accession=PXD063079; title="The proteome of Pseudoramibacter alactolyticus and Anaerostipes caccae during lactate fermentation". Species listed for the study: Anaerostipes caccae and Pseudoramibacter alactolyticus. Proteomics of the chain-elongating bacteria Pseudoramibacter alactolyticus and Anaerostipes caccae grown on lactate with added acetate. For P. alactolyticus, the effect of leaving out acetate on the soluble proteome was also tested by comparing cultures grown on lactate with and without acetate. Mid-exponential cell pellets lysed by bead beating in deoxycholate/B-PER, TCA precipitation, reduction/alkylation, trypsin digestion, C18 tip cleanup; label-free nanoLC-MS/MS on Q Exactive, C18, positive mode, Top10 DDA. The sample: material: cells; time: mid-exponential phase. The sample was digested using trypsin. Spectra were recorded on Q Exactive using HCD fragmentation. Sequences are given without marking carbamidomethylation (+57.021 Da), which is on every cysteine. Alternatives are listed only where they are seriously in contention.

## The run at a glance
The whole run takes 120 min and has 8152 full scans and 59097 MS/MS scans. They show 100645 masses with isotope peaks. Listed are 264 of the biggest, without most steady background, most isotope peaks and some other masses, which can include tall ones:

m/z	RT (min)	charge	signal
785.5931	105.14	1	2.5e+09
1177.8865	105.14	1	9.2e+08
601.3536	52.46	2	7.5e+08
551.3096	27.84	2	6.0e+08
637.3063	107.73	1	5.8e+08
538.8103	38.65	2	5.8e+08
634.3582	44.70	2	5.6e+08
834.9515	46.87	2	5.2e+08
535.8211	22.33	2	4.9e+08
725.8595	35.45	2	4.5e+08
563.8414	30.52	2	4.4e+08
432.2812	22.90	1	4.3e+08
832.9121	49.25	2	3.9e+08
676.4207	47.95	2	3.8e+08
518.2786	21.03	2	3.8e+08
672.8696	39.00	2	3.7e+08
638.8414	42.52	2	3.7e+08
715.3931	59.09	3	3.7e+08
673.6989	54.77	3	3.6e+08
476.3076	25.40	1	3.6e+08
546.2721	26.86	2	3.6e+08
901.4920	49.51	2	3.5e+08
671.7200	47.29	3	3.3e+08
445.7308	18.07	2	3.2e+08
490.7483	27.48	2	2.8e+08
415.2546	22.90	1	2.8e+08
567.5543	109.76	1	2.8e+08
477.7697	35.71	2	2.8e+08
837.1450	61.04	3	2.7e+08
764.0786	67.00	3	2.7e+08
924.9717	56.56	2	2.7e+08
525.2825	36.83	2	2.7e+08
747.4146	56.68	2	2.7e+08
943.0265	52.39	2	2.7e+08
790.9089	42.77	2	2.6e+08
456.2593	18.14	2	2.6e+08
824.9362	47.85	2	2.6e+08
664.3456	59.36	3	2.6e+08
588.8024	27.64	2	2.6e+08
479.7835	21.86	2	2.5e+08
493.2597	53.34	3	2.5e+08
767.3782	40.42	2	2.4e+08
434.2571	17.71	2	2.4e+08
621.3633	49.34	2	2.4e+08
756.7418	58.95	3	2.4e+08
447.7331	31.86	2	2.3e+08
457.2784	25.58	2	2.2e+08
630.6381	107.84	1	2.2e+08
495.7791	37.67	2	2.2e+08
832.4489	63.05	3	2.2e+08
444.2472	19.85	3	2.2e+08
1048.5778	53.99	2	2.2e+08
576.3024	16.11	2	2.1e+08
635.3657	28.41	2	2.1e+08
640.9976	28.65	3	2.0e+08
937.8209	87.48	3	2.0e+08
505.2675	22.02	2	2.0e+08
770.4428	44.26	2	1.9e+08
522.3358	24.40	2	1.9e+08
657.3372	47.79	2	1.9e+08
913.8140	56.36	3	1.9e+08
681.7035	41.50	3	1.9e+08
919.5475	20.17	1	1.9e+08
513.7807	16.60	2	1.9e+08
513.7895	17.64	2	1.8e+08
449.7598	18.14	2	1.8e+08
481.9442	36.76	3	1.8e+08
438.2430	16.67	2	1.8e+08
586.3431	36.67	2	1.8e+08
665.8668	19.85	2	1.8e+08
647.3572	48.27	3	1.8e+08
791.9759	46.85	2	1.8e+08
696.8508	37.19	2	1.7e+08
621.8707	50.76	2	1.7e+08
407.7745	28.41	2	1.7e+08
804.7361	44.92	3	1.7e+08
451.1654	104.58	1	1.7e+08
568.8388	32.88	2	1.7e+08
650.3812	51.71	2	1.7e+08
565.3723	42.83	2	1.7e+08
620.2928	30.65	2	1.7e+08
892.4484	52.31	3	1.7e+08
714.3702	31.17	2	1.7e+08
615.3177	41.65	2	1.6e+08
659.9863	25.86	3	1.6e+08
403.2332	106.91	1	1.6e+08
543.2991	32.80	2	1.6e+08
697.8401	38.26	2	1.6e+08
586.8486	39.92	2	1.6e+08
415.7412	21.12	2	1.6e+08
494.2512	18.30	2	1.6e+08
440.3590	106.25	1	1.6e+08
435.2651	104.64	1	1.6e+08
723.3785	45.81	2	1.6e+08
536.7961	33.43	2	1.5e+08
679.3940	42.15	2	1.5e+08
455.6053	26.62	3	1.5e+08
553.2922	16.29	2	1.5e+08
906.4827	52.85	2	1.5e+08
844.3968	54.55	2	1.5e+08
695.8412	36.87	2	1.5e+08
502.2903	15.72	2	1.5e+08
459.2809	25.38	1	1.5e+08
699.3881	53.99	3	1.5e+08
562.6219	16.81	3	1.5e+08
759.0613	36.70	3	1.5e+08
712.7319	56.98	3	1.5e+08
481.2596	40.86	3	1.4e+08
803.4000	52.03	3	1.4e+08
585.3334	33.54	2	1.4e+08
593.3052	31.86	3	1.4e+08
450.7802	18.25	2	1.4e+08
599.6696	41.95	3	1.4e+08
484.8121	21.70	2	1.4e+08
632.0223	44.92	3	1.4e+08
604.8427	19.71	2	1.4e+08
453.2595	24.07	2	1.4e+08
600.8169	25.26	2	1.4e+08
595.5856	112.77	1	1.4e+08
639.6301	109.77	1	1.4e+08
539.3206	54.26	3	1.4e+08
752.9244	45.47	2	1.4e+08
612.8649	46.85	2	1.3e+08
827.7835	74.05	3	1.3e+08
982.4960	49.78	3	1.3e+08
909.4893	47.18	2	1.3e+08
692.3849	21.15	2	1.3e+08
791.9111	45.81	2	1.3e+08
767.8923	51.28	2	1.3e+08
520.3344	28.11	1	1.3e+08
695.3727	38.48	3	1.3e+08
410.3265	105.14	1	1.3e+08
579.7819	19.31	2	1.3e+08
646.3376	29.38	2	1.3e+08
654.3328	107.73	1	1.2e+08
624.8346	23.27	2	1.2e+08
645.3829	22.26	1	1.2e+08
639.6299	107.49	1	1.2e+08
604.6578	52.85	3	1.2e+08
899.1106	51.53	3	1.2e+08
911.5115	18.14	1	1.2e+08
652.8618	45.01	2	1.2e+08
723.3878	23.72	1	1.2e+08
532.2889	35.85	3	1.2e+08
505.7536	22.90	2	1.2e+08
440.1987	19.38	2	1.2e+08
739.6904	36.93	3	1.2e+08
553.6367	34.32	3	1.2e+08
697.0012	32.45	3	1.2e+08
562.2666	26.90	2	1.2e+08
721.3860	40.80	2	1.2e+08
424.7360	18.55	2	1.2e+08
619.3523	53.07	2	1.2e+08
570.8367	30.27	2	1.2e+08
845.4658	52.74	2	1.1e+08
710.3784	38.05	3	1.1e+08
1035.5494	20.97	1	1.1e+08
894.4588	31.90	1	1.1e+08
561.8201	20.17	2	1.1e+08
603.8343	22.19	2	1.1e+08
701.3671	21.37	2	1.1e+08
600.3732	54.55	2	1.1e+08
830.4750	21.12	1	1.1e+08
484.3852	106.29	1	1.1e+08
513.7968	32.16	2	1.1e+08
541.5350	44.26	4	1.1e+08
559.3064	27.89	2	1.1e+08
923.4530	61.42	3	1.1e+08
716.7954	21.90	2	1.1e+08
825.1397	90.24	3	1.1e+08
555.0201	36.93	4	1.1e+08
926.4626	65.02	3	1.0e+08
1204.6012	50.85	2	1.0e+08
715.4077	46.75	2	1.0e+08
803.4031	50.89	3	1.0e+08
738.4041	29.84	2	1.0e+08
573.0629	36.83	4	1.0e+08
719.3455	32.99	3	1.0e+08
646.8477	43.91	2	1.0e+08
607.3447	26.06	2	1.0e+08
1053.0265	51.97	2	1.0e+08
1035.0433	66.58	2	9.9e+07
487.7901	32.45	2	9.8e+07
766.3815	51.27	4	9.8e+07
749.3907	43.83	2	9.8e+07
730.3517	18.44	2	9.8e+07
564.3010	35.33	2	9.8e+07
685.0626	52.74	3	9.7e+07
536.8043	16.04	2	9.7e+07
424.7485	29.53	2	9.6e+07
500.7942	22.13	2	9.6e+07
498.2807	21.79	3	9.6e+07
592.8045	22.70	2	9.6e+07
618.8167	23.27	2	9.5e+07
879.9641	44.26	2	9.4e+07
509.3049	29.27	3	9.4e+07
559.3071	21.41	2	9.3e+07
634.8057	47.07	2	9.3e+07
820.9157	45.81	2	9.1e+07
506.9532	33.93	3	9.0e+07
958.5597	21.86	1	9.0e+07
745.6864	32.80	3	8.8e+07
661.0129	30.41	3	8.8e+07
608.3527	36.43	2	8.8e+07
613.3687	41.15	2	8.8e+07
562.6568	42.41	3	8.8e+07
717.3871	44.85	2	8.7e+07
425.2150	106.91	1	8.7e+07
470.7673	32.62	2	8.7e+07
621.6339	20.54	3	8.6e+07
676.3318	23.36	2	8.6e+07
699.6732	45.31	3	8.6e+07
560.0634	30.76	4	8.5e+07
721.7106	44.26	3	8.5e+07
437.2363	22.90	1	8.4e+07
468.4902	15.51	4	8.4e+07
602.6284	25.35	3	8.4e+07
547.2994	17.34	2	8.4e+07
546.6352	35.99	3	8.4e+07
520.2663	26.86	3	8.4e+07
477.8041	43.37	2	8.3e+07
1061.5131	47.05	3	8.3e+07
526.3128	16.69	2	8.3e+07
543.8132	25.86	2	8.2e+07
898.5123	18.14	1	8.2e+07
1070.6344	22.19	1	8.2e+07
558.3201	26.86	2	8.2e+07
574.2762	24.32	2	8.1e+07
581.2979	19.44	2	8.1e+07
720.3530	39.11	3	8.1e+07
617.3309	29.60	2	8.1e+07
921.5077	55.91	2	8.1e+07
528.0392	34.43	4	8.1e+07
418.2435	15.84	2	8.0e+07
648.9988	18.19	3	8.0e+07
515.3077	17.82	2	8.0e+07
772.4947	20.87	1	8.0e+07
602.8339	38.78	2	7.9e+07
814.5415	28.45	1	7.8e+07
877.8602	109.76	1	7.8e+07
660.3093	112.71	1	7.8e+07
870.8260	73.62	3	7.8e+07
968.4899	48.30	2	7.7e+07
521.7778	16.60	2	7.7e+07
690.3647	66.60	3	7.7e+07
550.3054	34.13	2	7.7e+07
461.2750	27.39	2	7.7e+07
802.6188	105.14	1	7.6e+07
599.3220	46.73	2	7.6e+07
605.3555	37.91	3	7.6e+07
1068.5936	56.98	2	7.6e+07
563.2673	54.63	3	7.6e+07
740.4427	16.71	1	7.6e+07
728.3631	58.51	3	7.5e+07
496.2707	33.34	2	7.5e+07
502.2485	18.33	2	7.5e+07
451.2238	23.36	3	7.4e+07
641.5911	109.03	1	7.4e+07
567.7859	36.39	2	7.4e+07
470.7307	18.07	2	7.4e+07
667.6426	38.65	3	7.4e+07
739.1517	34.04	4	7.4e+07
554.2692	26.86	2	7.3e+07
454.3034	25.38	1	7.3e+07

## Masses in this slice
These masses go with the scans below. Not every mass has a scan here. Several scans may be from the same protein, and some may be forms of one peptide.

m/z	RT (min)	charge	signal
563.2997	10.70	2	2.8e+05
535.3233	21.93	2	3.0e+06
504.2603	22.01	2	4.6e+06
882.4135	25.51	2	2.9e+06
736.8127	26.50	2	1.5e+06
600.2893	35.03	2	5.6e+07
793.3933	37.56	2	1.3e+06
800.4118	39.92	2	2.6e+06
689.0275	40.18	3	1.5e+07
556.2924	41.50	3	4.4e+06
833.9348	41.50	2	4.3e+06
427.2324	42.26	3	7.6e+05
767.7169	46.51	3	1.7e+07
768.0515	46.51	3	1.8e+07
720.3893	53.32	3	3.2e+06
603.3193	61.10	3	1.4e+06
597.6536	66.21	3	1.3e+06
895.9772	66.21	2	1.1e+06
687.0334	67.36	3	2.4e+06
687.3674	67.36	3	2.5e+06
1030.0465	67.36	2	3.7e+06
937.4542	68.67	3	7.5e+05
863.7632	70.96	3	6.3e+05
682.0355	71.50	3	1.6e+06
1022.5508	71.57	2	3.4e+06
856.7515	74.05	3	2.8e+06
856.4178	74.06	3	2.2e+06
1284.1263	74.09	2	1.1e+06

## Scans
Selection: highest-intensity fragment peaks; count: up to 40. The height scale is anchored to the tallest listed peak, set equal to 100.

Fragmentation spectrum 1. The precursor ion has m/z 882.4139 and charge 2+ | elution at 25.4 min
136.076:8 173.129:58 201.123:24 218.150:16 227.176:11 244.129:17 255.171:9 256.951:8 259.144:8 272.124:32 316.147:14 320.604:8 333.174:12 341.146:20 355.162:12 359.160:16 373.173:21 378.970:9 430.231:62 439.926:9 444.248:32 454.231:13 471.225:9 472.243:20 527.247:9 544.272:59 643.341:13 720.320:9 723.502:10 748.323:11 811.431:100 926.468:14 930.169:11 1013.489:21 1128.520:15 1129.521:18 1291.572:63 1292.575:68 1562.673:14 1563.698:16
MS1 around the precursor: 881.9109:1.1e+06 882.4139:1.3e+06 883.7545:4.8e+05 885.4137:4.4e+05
Explained peaks:
136.076: Imm-Y
173.129: a2
201.123: b2
218.150: y2
272.124: internal DGV
316.147: b3
333.174: y3
355.162: b4-H2O
373.173: b4
430.231: y4
444.248: a5
454.231: b5-H2O
472.243: b5
527.247: y5-NH3
544.272: y5
643.341: y6
811.431: y8
926.468: y9
1013.489: y10
1128.520: y11
1129.521: y11 isotope
1291.572: y12
1292.575: y12 isotope
First choice: SIDGVYDSDPAVNPDAK at M+1 (secure)
Protein: Uridylate kinase (pyrH, B0MD61, Anaerostipes caccae)

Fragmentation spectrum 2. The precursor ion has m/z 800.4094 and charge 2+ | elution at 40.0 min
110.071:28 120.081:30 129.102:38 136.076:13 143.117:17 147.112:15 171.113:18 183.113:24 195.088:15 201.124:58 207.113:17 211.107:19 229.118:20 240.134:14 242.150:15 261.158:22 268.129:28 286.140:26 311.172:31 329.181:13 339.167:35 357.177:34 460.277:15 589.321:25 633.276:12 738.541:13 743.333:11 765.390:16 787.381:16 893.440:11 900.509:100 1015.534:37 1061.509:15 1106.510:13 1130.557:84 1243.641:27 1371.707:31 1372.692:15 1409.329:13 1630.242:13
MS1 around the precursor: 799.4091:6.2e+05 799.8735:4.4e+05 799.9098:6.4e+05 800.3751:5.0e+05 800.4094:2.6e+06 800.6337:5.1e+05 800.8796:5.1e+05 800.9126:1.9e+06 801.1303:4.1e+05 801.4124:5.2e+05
Explained peaks:
129.102: y1-H2O
147.112: y1
201.124: a2
211.107: b2-H2O
229.118: b2
242.150: internal GAI
268.129: b3-H2O
286.140: b3
329.181: a4
339.167: b4-H2O
357.177: b4
460.277: y4
589.321: y5
900.509: y8
1015.534: y9
1130.557: y10
1243.641: y11
1371.707: y13
First choice: EVGAIDDPTIEELAK (secure)
Protein: DAK2 domain fusion protein YloV (ANACAC_00364, B0M9Z1, Anaerostipes caccae)

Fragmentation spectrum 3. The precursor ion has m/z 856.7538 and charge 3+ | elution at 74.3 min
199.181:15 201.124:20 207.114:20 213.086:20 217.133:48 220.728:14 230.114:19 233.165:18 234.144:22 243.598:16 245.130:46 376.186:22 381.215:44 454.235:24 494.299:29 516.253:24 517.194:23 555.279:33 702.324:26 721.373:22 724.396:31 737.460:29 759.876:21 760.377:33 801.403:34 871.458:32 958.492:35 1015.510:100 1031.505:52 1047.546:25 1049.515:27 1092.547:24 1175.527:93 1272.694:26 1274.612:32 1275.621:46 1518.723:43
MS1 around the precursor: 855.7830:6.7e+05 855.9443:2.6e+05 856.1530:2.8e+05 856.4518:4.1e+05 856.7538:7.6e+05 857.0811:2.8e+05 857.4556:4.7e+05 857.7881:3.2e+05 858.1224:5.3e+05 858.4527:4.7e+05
Explained peaks:
217.133: internal PF-CO
230.114: b3
234.144: y2
245.130: internal PF
376.186: internal EVF
381.215: y3
454.235: b5-H2O
494.299: y4
555.279: b6-H2O
702.324: b7
724.396: y6
759.876: y13++
760.377: y13++ isotope
801.403: b8
871.458: y7
958.492: y8
1015.510: y9
1031.505: b10-H2O
1049.515: b10
1175.527: y10
1274.612: y11
1275.621: b12-H2O
1518.723: y13
First choice: TAGLETEVFTPFVCGSFTELFSK at M+1 (secure)
Protein: Uridylate kinase (pyrH, B0MD61, Anaerostipes caccae)

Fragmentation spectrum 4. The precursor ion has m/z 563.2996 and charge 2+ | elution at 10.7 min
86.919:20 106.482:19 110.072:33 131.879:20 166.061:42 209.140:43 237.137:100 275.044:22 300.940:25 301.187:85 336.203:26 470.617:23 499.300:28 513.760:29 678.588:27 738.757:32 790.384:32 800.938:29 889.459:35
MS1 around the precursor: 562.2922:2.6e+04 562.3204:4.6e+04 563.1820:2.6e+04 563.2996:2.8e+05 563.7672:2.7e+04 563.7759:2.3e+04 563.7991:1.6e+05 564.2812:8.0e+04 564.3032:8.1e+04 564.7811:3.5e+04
Explained peaks:
110.072: Imm-H
209.140: a2
237.137: b2
301.187: y3
336.203: b3
513.760: y9++
790.384: y7
889.459: y8
First choice: VHVHTNHPGK (probable)
Protein: DAK2 domain fusion protein YloV (ANACAC_00364, B0M9Z1, Anaerostipes caccae)

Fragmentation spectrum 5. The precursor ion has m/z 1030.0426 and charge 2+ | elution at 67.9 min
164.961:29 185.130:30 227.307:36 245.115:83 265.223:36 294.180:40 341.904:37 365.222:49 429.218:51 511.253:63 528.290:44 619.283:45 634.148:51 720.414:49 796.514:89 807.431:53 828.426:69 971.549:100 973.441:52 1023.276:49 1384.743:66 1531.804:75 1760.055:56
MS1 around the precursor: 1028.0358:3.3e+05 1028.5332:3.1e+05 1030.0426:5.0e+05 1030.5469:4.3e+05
Explained peaks:
365.222: b4-CH4SO
429.218: b4
528.290: b5
807.431: y15-NH3++
971.549: y9
1384.743: y13
1531.804: y14
First choice: M[Oxidation]PLAVFGLNEPDSIADLLK (uncertain)
Protein: Uridylate kinase (pyrH, B0MD61, Anaerostipes caccae), if the peptide is right

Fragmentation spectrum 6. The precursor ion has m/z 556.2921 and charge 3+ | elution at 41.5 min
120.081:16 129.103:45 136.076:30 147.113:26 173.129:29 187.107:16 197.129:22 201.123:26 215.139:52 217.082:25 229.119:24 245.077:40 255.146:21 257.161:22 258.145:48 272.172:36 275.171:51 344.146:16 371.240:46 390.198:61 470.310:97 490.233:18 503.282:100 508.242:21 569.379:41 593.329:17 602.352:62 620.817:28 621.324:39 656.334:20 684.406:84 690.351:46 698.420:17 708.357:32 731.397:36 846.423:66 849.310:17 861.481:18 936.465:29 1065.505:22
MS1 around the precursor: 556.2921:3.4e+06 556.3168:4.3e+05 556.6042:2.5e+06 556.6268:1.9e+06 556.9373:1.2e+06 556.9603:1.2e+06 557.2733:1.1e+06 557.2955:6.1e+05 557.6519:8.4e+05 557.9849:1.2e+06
Explained peaks:
129.103: y1-H2O
136.076: Imm-Y
147.113: y1
173.129: internal IS-CO
197.129: internal TI-H2O
201.123: internal IS
215.139: internal TI
217.082: internal DT
229.119: internal LD
245.077: internal DE
257.161: y2-H2O
258.145: y2-NH3
275.171: y2
344.146: internal DEV
390.198: y3
490.233: b4-H2O
503.282: y4
508.242: b4
593.329: a5
602.352: y5
621.324: b5
690.351: b6-H2O
708.357: b6
731.397: y6
846.423: y7
936.465: b8
1065.505: b9
First choice: KYDTISLDEVLDQK (secure)
Protein: Uridylate kinase (pyrH, B0MD61, Anaerostipes caccae)
Likely co-fragmented peptide: GSTTYMDEVDVVVPR, charge 3, m/z 556.60; its peaks: y2 272.172, y3 371.240, y4 470.310, y5 569.379, y6 684.406

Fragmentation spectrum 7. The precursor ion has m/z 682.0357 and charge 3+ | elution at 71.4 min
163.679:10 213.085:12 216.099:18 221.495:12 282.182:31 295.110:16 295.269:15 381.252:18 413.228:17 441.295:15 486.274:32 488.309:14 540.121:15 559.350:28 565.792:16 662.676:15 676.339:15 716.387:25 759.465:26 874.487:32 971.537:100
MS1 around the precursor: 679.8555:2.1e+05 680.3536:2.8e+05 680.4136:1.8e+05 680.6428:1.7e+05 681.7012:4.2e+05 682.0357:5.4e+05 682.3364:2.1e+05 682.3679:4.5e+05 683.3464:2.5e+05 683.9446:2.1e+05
Explained peaks:
282.182: internal PLA
381.252: internal PLAV
413.228: b4
486.274: y9++
488.309: y4
559.350: y5
716.387: b7
759.465: y7
874.487: y8
971.537: y9
First choice: MPLAVFGLNEPDSIADLLK at M+1 (probable)
Protein: Uridylate kinase (pyrH, B0MD61, Anaerostipes caccae)

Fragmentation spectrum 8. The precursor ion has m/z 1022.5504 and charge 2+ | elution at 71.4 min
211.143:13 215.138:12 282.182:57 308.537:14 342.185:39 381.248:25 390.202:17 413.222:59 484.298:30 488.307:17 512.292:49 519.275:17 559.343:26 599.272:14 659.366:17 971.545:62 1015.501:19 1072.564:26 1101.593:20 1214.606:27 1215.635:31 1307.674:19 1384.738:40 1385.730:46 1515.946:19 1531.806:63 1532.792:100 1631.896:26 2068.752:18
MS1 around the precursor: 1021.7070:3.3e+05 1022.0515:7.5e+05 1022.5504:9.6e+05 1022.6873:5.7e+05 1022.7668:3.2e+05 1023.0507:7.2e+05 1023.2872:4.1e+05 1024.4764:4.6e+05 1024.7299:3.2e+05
Explained peaks:
211.143: internal PL
282.182: internal PLA
342.185: b3
381.248: internal PLAV
413.222: b4
484.298: a5
488.307: y4
512.292: b5
559.343: y5
599.272: internal PDSIAD
659.366: b6
971.545: y9
1072.564: b10
1384.738: y13
1385.730: y13 isotope
1531.806: y14
First choice: MPLAVFGLNEPDSIADLLK at M+1 (probable)
Protein: Uridylate kinase (pyrH, B0MD61, Anaerostipes caccae)

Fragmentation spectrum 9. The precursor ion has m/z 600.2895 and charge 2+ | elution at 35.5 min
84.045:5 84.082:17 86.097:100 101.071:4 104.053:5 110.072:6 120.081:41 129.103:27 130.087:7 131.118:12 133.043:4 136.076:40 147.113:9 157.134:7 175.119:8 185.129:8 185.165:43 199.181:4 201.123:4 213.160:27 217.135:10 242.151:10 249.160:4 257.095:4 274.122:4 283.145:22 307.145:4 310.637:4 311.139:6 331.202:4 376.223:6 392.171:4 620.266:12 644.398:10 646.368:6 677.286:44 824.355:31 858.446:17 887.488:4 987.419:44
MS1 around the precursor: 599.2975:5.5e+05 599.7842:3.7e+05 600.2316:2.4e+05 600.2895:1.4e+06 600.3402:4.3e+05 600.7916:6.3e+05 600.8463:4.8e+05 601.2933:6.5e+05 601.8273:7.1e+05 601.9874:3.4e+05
Explained peaks:
86.097: Imm-L/I
104.053: Imm-M
120.081: Imm-F
133.043: Imm-C(cam)
136.076: Imm-Y
175.119: y1
185.165: a2
213.160: b2
283.145: internal YF-CO
310.637: y5++
311.139: internal YF
376.223: b3
392.171: y3
620.266: y5
677.286: y6
824.355: y7
987.419: y8
First choice: VIYFGPMGCR (secure)
Protein: S-ribosylhomocysteine lyase (luxS, B0MJ67, Anaerostipes caccae)

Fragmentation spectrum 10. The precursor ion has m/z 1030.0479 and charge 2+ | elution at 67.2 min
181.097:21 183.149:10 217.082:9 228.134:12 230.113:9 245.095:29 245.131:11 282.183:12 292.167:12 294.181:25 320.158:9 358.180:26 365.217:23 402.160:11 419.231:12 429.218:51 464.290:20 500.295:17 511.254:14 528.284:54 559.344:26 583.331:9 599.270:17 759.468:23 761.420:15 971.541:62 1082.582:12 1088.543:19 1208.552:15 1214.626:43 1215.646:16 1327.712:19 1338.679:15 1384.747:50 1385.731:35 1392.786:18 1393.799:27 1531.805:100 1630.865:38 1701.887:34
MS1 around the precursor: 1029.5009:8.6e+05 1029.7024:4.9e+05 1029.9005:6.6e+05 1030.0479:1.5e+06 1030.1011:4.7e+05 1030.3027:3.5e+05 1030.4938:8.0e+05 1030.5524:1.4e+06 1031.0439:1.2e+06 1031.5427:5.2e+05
Explained peaks:
181.097: b2-CH4SO
228.134: internal LN
245.095: b2
282.183: internal PLA
294.181: b3-CH4SO
358.180: b3
365.217: b4-CH4SO
429.218: b4
464.290: b5-CH4SO
528.284: b5
559.344: y5
599.270: internal PDSIAD
759.468: y7
971.541: y9
1082.582: y10-H2O
1088.543: b10
1214.626: y11
1327.712: y12
1384.747: y13
1531.805: y14
1630.865: y15
1701.887: y16
First choice: M[Oxidation]PLAVFGLNEPDSIADLLK (secure)
Protein: Uridylate kinase (pyrH, B0MD61, Anaerostipes caccae)

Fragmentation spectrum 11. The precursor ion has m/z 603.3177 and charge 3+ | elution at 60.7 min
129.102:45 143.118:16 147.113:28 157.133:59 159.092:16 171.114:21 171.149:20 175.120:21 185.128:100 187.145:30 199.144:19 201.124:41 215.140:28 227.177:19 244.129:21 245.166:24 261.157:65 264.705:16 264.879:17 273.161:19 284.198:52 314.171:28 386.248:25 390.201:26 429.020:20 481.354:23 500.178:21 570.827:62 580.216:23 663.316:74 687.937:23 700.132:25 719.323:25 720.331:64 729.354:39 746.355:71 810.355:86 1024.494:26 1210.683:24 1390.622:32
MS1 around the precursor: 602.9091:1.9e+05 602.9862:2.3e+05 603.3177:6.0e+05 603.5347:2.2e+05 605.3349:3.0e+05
Explained peaks:
129.102: y1-H2O
147.113: y1
157.133: a2
185.128: b2
244.129: y2-NH3
261.157: y2
284.198: b3
314.171: internal VVD
390.201: y3
663.316: y5
746.355: y6-CH4SO
810.355: y6
1024.494: y8
First choice: LAVVDLTATIM[Oxidation]CLENK at M+1 (secure)
Protein: Uridylate kinase (pyrH, B0MD61, Anaerostipes caccae)

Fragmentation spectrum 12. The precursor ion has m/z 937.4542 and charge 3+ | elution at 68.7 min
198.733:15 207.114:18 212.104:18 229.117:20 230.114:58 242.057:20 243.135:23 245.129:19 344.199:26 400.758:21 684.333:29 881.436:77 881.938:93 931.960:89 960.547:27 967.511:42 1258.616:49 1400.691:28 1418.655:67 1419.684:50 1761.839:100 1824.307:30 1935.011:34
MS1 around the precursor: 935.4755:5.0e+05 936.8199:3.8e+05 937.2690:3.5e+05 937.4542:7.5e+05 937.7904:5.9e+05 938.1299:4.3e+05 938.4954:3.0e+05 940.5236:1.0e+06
Explained peaks:
212.104: b3-H2O
229.117: internal EV
230.114: b3
243.135: internal LE
245.129: internal PF
344.199: internal PFV
684.333: b7-H2O
881.436: y15++
881.938: y15++ isotope
931.960: y16++
967.511: y8
1258.616: y11
1418.655: y12
1761.839: y15
First choice: TAGLETEVFTPFVCGSFTELFSKDK (probable)
Protein: Uridylate kinase (pyrH, B0MD61, Anaerostipes caccae)

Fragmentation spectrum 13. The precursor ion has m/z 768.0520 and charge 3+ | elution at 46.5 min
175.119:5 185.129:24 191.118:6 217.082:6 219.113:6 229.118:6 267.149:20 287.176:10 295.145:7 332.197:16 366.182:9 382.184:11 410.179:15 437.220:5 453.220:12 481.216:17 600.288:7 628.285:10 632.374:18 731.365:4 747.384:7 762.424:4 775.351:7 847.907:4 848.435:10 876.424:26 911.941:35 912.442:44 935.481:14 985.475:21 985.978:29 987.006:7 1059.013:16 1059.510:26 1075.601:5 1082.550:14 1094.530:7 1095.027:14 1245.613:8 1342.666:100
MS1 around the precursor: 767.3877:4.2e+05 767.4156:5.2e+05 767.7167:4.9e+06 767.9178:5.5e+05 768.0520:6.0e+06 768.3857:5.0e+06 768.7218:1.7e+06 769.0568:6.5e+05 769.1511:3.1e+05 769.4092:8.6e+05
Explained peaks:
175.119: y1
185.129: b2
191.118: internal AF-CO
217.082: internal TD
219.113: internal AF
267.149: internal FF-CO
295.145: internal FF
332.197: b3
366.182: internal AFF
437.220: internal AFFA
632.374: y6
731.365: y13-H2O++
747.384: b8-H2O
847.907: y16++
876.424: y17++
911.941: y18++
912.442: y18++ isotope
935.481: y9
985.475: y19++
985.978: y19++ isotope
1059.013: y20++
1059.510: y20++ isotope
1082.550: y10
1094.530: y21++
1095.027: y21++ isotope
1245.613: y11
1342.666: y12
First choice: IAFFAGGTGHPYFSTDTATALR at M+1 (secure)
Protein: Uridylate kinase (pyrH, B0MD61, Anaerostipes caccae)

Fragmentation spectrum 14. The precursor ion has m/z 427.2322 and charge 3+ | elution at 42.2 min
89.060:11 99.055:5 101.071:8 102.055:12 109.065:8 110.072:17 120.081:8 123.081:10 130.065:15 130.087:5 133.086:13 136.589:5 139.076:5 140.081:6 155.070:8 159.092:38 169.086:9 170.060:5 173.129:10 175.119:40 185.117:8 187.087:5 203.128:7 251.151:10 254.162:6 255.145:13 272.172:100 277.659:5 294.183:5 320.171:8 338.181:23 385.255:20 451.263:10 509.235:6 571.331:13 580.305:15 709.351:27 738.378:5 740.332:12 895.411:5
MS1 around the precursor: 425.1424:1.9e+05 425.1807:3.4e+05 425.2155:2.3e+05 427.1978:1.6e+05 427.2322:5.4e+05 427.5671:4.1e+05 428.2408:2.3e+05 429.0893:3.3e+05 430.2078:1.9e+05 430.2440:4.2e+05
Explained peaks:
102.055: Imm-E
110.072: Imm-H
136.589: y2++
159.092: Imm-W
173.129: a2
175.119: y1
251.151: internal LH
254.162: y2-H2O
255.145: y2-NH3
272.172: y2
277.659: y4-NH3++
320.171: b3-H2O
338.181: b3
385.255: y3
451.263: b4
509.235: internal HLEE
571.331: y4
580.305: b5
709.351: b6
First choice: SLHLEEWIPR (secure)
Protein: HAD hydrolase, family IA, variant 1 (ANACAC_01525, B0MD82, Anaerostipes caccae)

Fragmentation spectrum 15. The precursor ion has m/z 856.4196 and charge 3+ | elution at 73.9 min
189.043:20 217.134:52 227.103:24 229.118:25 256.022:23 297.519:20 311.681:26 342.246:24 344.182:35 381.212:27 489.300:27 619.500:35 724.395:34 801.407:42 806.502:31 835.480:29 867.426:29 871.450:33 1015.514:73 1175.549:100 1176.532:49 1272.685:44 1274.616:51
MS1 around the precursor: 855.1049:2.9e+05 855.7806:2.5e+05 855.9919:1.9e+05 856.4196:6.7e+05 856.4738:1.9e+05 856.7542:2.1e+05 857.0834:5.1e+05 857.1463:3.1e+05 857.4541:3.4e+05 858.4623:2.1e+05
Compared with scan 12, the neutral mass is about 243.10 Da lighter. Moved by the same mass: that scan's y8 to 724.395 (y6 here), y11 to 1015.514 (y9 here), y12 to 1175.549 (y10 here).
Explained peaks:
229.118: internal EV
344.182: internal LET
381.212: y3
724.395: y6
801.407: b8
871.450: y7
1015.514: y9
1175.549: y10
1274.616: y11
First choice: TAGLETEVFTPFVCGSFTELFSK (probable)
Protein: Uridylate kinase (pyrH, B0MD61, Anaerostipes caccae)

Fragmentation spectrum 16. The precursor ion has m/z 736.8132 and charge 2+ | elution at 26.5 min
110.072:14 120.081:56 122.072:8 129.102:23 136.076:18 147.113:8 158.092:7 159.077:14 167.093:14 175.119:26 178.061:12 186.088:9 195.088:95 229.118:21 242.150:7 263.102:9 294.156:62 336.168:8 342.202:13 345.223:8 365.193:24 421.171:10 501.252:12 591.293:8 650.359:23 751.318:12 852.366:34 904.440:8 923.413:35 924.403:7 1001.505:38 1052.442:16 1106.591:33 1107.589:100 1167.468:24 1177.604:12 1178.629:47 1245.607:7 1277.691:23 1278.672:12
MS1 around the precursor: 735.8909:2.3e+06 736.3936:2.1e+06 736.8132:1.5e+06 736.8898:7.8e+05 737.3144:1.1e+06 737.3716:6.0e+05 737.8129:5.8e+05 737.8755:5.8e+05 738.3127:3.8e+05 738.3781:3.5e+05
Explained peaks:
120.081: Imm-F
158.092: y1-NH3
159.077: b2
175.119: y1
345.223: y3
421.171: b4
591.293: y5
751.318: y6
852.366: y7
923.413: y8
1052.442: y9
1167.468: y10
First choice: TGFDEATCMDVAR (secure)
Protein: Uridylate kinase (pyrH, B0MD61, Anaerostipes caccae)

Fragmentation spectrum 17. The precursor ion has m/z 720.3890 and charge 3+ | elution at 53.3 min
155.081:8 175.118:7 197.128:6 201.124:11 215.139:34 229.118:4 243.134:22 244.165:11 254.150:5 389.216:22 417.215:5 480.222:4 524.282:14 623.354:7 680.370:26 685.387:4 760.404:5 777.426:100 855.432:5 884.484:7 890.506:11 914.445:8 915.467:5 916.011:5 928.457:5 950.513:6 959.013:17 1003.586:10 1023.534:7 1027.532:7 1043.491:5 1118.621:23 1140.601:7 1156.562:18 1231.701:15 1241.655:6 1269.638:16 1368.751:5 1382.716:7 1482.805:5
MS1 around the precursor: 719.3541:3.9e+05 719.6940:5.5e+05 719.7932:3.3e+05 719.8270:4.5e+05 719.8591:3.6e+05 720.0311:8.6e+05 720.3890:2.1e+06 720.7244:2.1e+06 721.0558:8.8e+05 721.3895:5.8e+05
Explained peaks:
155.081: internal PG
175.118: y1
201.124: internal TV
215.139: a2
229.118: internal LD
243.134: b2
254.150: internal PGV
389.216: y7++
417.215: internal PGVY
480.222: internal NHLD
524.282: y4
623.354: y5
680.370: y6
760.404: y7-NH3
777.426: y7
890.506: y8
928.457: b8
950.513: y17-NH3++
959.013: y17++
1003.586: y9
1023.534: y18++
1118.621: y10
1156.562: b10
1231.701: y11
1241.655: a11
1269.638: b11
1368.751: y12
1382.716: b12
1482.805: y13
First choice: IESFTVNHLDLLPGVYVSR (secure)
Protein: S-ribosylhomocysteine lyase (luxS, B0MJ67, Anaerostipes caccae)

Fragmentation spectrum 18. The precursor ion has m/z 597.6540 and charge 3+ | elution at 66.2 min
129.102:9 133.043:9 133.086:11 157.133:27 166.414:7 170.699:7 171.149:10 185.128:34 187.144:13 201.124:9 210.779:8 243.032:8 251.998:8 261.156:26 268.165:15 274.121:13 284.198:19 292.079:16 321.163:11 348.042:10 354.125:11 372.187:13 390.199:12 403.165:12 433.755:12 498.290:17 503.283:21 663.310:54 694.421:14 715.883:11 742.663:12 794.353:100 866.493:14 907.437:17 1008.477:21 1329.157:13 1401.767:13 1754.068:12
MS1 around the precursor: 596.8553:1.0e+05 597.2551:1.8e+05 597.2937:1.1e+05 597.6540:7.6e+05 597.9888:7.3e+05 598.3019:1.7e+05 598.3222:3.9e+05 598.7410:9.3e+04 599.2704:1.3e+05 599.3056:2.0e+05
Explained peaks:
129.102: y1-H2O
133.043: Imm-C(cam)
157.133: a2
185.128: b2
261.156: y2
274.121: internal CL
284.198: b3
292.079: internal MC
372.187: y3-H2O
390.199: y3
403.165: internal CLE
498.290: b5
503.283: y4
663.310: y5
694.421: b7-H2O
794.353: y6
866.493: b9-H2O
907.437: y7
1008.477: y8
1401.767: b13
First choice: LAVVDLTATIMCLENK (secure)
Protein: Uridylate kinase (pyrH, B0MD61, Anaerostipes caccae)

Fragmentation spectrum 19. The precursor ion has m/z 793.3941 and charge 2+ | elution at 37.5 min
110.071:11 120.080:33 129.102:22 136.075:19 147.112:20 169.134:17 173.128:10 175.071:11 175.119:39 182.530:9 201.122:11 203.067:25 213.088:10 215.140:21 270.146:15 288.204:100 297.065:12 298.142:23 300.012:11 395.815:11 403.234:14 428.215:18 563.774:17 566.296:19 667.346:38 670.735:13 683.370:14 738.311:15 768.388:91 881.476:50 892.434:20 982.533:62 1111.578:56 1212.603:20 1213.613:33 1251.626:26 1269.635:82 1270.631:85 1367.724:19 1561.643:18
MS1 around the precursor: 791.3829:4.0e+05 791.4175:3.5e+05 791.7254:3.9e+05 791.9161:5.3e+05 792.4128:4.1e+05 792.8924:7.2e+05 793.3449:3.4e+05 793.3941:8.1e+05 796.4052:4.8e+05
Explained peaks:
136.075: Imm-Y
173.128: internal SI-CO
175.071: a2
175.119: y1
201.122: internal SI
203.067: b2
215.140: internal TL
288.204: y2
298.142: b3-H2O
403.234: y3
566.296: y4
667.346: y5
768.388: y6
881.476: y7
982.533: y8
1111.578: y9
1212.603: y10
1213.613: y10 isotope
1251.626: y11-H2O
1269.635: y11
1270.631: y11 isotope
First choice: DSIGTETLTTYDLR at M+1 (secure)
Protein: S-ribosylhomocysteine lyase (luxS, B0MJ67, Anaerostipes caccae)

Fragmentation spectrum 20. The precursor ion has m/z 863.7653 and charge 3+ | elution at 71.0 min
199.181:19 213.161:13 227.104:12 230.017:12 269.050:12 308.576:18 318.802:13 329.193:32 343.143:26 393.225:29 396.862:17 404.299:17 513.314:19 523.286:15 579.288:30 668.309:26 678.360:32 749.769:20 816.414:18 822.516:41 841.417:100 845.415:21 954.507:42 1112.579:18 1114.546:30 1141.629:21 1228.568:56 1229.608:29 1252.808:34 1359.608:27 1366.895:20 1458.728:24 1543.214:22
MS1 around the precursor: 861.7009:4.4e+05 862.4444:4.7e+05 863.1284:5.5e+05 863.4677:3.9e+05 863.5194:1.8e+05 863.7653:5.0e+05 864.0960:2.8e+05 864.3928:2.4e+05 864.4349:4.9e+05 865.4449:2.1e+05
Explained peaks:
393.225: y3
579.288: y5
678.360: y6
841.417: y7
845.415: b8
954.507: y8
1112.579: b11-H2O
1114.546: y9
1228.568: y10
1359.608: y11
First choice: TKADQIGMLATVMNCIYVADAFR at M+1 (probable)
Protein: Uridylate kinase (pyrH, B0MD61, Anaerostipes caccae)

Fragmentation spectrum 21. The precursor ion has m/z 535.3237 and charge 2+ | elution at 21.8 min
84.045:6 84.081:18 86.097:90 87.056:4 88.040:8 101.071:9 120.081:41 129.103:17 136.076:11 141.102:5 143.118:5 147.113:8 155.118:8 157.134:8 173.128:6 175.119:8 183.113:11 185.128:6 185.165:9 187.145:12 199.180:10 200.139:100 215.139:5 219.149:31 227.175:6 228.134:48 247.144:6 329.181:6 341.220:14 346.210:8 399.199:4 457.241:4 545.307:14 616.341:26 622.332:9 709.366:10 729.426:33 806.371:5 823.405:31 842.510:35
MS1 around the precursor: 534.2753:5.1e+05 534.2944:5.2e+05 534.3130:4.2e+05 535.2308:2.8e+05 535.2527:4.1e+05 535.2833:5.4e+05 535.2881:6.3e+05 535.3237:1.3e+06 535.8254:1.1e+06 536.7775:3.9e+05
Explained peaks:
84.045: Imm-Q-NH3
84.081: Imm-K-NH3
86.097: Imm-L/I
87.056: a1
101.071: Imm-Q
129.103: y1-H2O
147.113: y1
157.134: internal LA-CO
185.128: internal LA
199.180: internal II-CO
200.139: a2
227.175: internal II
228.134: b2
329.181: y3-NH3
341.220: b3
346.210: y3
399.199: internal AAQQ
457.241: y4-NH3
545.307: y5
616.341: y6
729.426: y7
842.510: y8
First choice: NIILAAQQAK (secure)
Protein: DAK2 domain fusion protein YloV (ANACAC_00364, B0M9Z1, Anaerostipes caccae)

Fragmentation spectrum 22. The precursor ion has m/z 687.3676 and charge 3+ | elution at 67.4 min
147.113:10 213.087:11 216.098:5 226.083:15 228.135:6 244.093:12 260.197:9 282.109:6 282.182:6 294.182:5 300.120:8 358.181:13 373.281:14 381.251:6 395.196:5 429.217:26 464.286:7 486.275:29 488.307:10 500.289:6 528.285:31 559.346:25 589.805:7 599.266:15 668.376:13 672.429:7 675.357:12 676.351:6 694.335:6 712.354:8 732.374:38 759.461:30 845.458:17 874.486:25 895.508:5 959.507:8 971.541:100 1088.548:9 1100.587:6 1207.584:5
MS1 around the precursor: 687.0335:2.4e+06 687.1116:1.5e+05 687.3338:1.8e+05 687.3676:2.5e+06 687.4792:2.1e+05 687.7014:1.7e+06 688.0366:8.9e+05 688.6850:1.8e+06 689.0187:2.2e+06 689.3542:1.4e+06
Explained peaks:
147.113: y1
213.087: internal PD
216.098: internal NE-CO
226.083: internal NE-H2O
228.135: internal LN
244.093: internal NE
260.197: y2
282.109: internal PDS-H2O
282.182: internal PLA
294.182: b3-CH4SO
300.120: internal PDS
358.181: b3
373.281: y3
381.251: internal PLAV
429.217: b4
464.286: b5-CH4SO
486.275: y9++
488.307: y4
500.289: a5
528.285: b5
559.346: y5
599.266: internal PDSIAD
668.376: b7-CH4SO
672.429: y6
675.357: b6
732.374: b7
759.461: y7
845.458: b8
874.486: y8
895.508: b9-CH4SO
959.507: b9
971.541: y9
1088.548: b10
1100.587: y10
First choice: M[Oxidation]PLAVFGLNEPDSIADLLK at M+1 (probable)
Protein: Uridylate kinase (pyrH, B0MD61, Anaerostipes caccae)

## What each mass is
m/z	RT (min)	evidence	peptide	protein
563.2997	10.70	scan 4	VHVHTNHPGK	DAK2 domain fusion protein YloV (B0M9Z1)
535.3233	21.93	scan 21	NIILAAQQAK	DAK2 domain fusion protein YloV (B0M9Z1)
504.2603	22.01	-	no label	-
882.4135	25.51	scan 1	SIDGVYDSDPAVNPDAK at M+1	pyrH
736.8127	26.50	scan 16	TGFDEATCMDVAR	pyrH
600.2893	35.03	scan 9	VIYFGPMGCR	luxS
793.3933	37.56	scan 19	DSIGTETLTTYDLR at M+1	luxS
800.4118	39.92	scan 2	EVGAIDDPTIEELAK	DAK2 domain fusion protein YloV (B0M9Z1)
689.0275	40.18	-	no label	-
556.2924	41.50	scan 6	KYDTISLDEVLDQK	pyrH
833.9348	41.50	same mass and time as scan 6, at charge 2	KYDTISLDEVLDQK	pyrH
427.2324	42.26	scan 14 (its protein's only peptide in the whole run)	SLHLEEWIPR	HAD hydrolase, family IA, variant 1 (B0MD82) (rests on one peptide)
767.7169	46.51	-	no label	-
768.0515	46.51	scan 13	IAFFAGGTGHPYFSTDTATALR at M+1	pyrH
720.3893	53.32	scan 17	IESFTVNHLDLLPGVYVSR	luxS
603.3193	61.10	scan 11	LAVVDLTATIM[Oxidation]CLENK at M+1	pyrH
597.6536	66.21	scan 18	LAVVDLTATIMCLENK	pyrH
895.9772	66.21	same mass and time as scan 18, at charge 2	LAVVDLTATIMCLENK	pyrH
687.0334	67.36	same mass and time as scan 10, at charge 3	M[Oxidation]PLAVFGLNEPDSIADLLK	pyrH
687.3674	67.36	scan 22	M[Oxidation]PLAVFGLNEPDSIADLLK at M+1	pyrH
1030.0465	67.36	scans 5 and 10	M[Oxidation]PLAVFGLNEPDSIADLLK	pyrH
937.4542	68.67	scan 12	TAGLETEVFTPFVCGSFTELFSKDK	pyrH
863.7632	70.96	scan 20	TKADQIGMLATVMNCIYVADAFR at M+1	pyrH
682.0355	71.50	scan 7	MPLAVFGLNEPDSIADLLK at M+1	pyrH
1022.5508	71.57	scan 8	MPLAVFGLNEPDSIADLLK at M+1	pyrH
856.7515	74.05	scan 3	TAGLETEVFTPFVCGSFTELFSK at M+1	pyrH
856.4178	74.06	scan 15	TAGLETEVFTPFVCGSFTELFSK	pyrH
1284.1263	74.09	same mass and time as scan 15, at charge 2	TAGLETEVFTPFVCGSFTELFSK	pyrH

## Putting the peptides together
- Scans 1, 3, 6, 7, 8, 10, 11, 12, 13, 15, 16, 18, 20 and 22: 9 peptides of Uridylate kinase (pyrH, B0MD61, Anaerostipes caccae). These scans cover residues 27-39, 72-119, 129-150 and 164-229 of its 240 residues. Scan 5 may belong here too.
- Scans 2, 4 and 21: 3 peptides of DAK2 domain fusion protein YloV (ANACAC_00364, B0M9Z1, Anaerostipes caccae). These scans cover residues 54-68, 277-286 and 387-396 of its 546 residues.
- Scans 9, 17 and 19: 3 peptides of S-ribosylhomocysteine lyase (luxS, B0MJ67, Anaerostipes caccae). These scans cover residues 9-27, 29-42 and 78-87 of its 164 residues.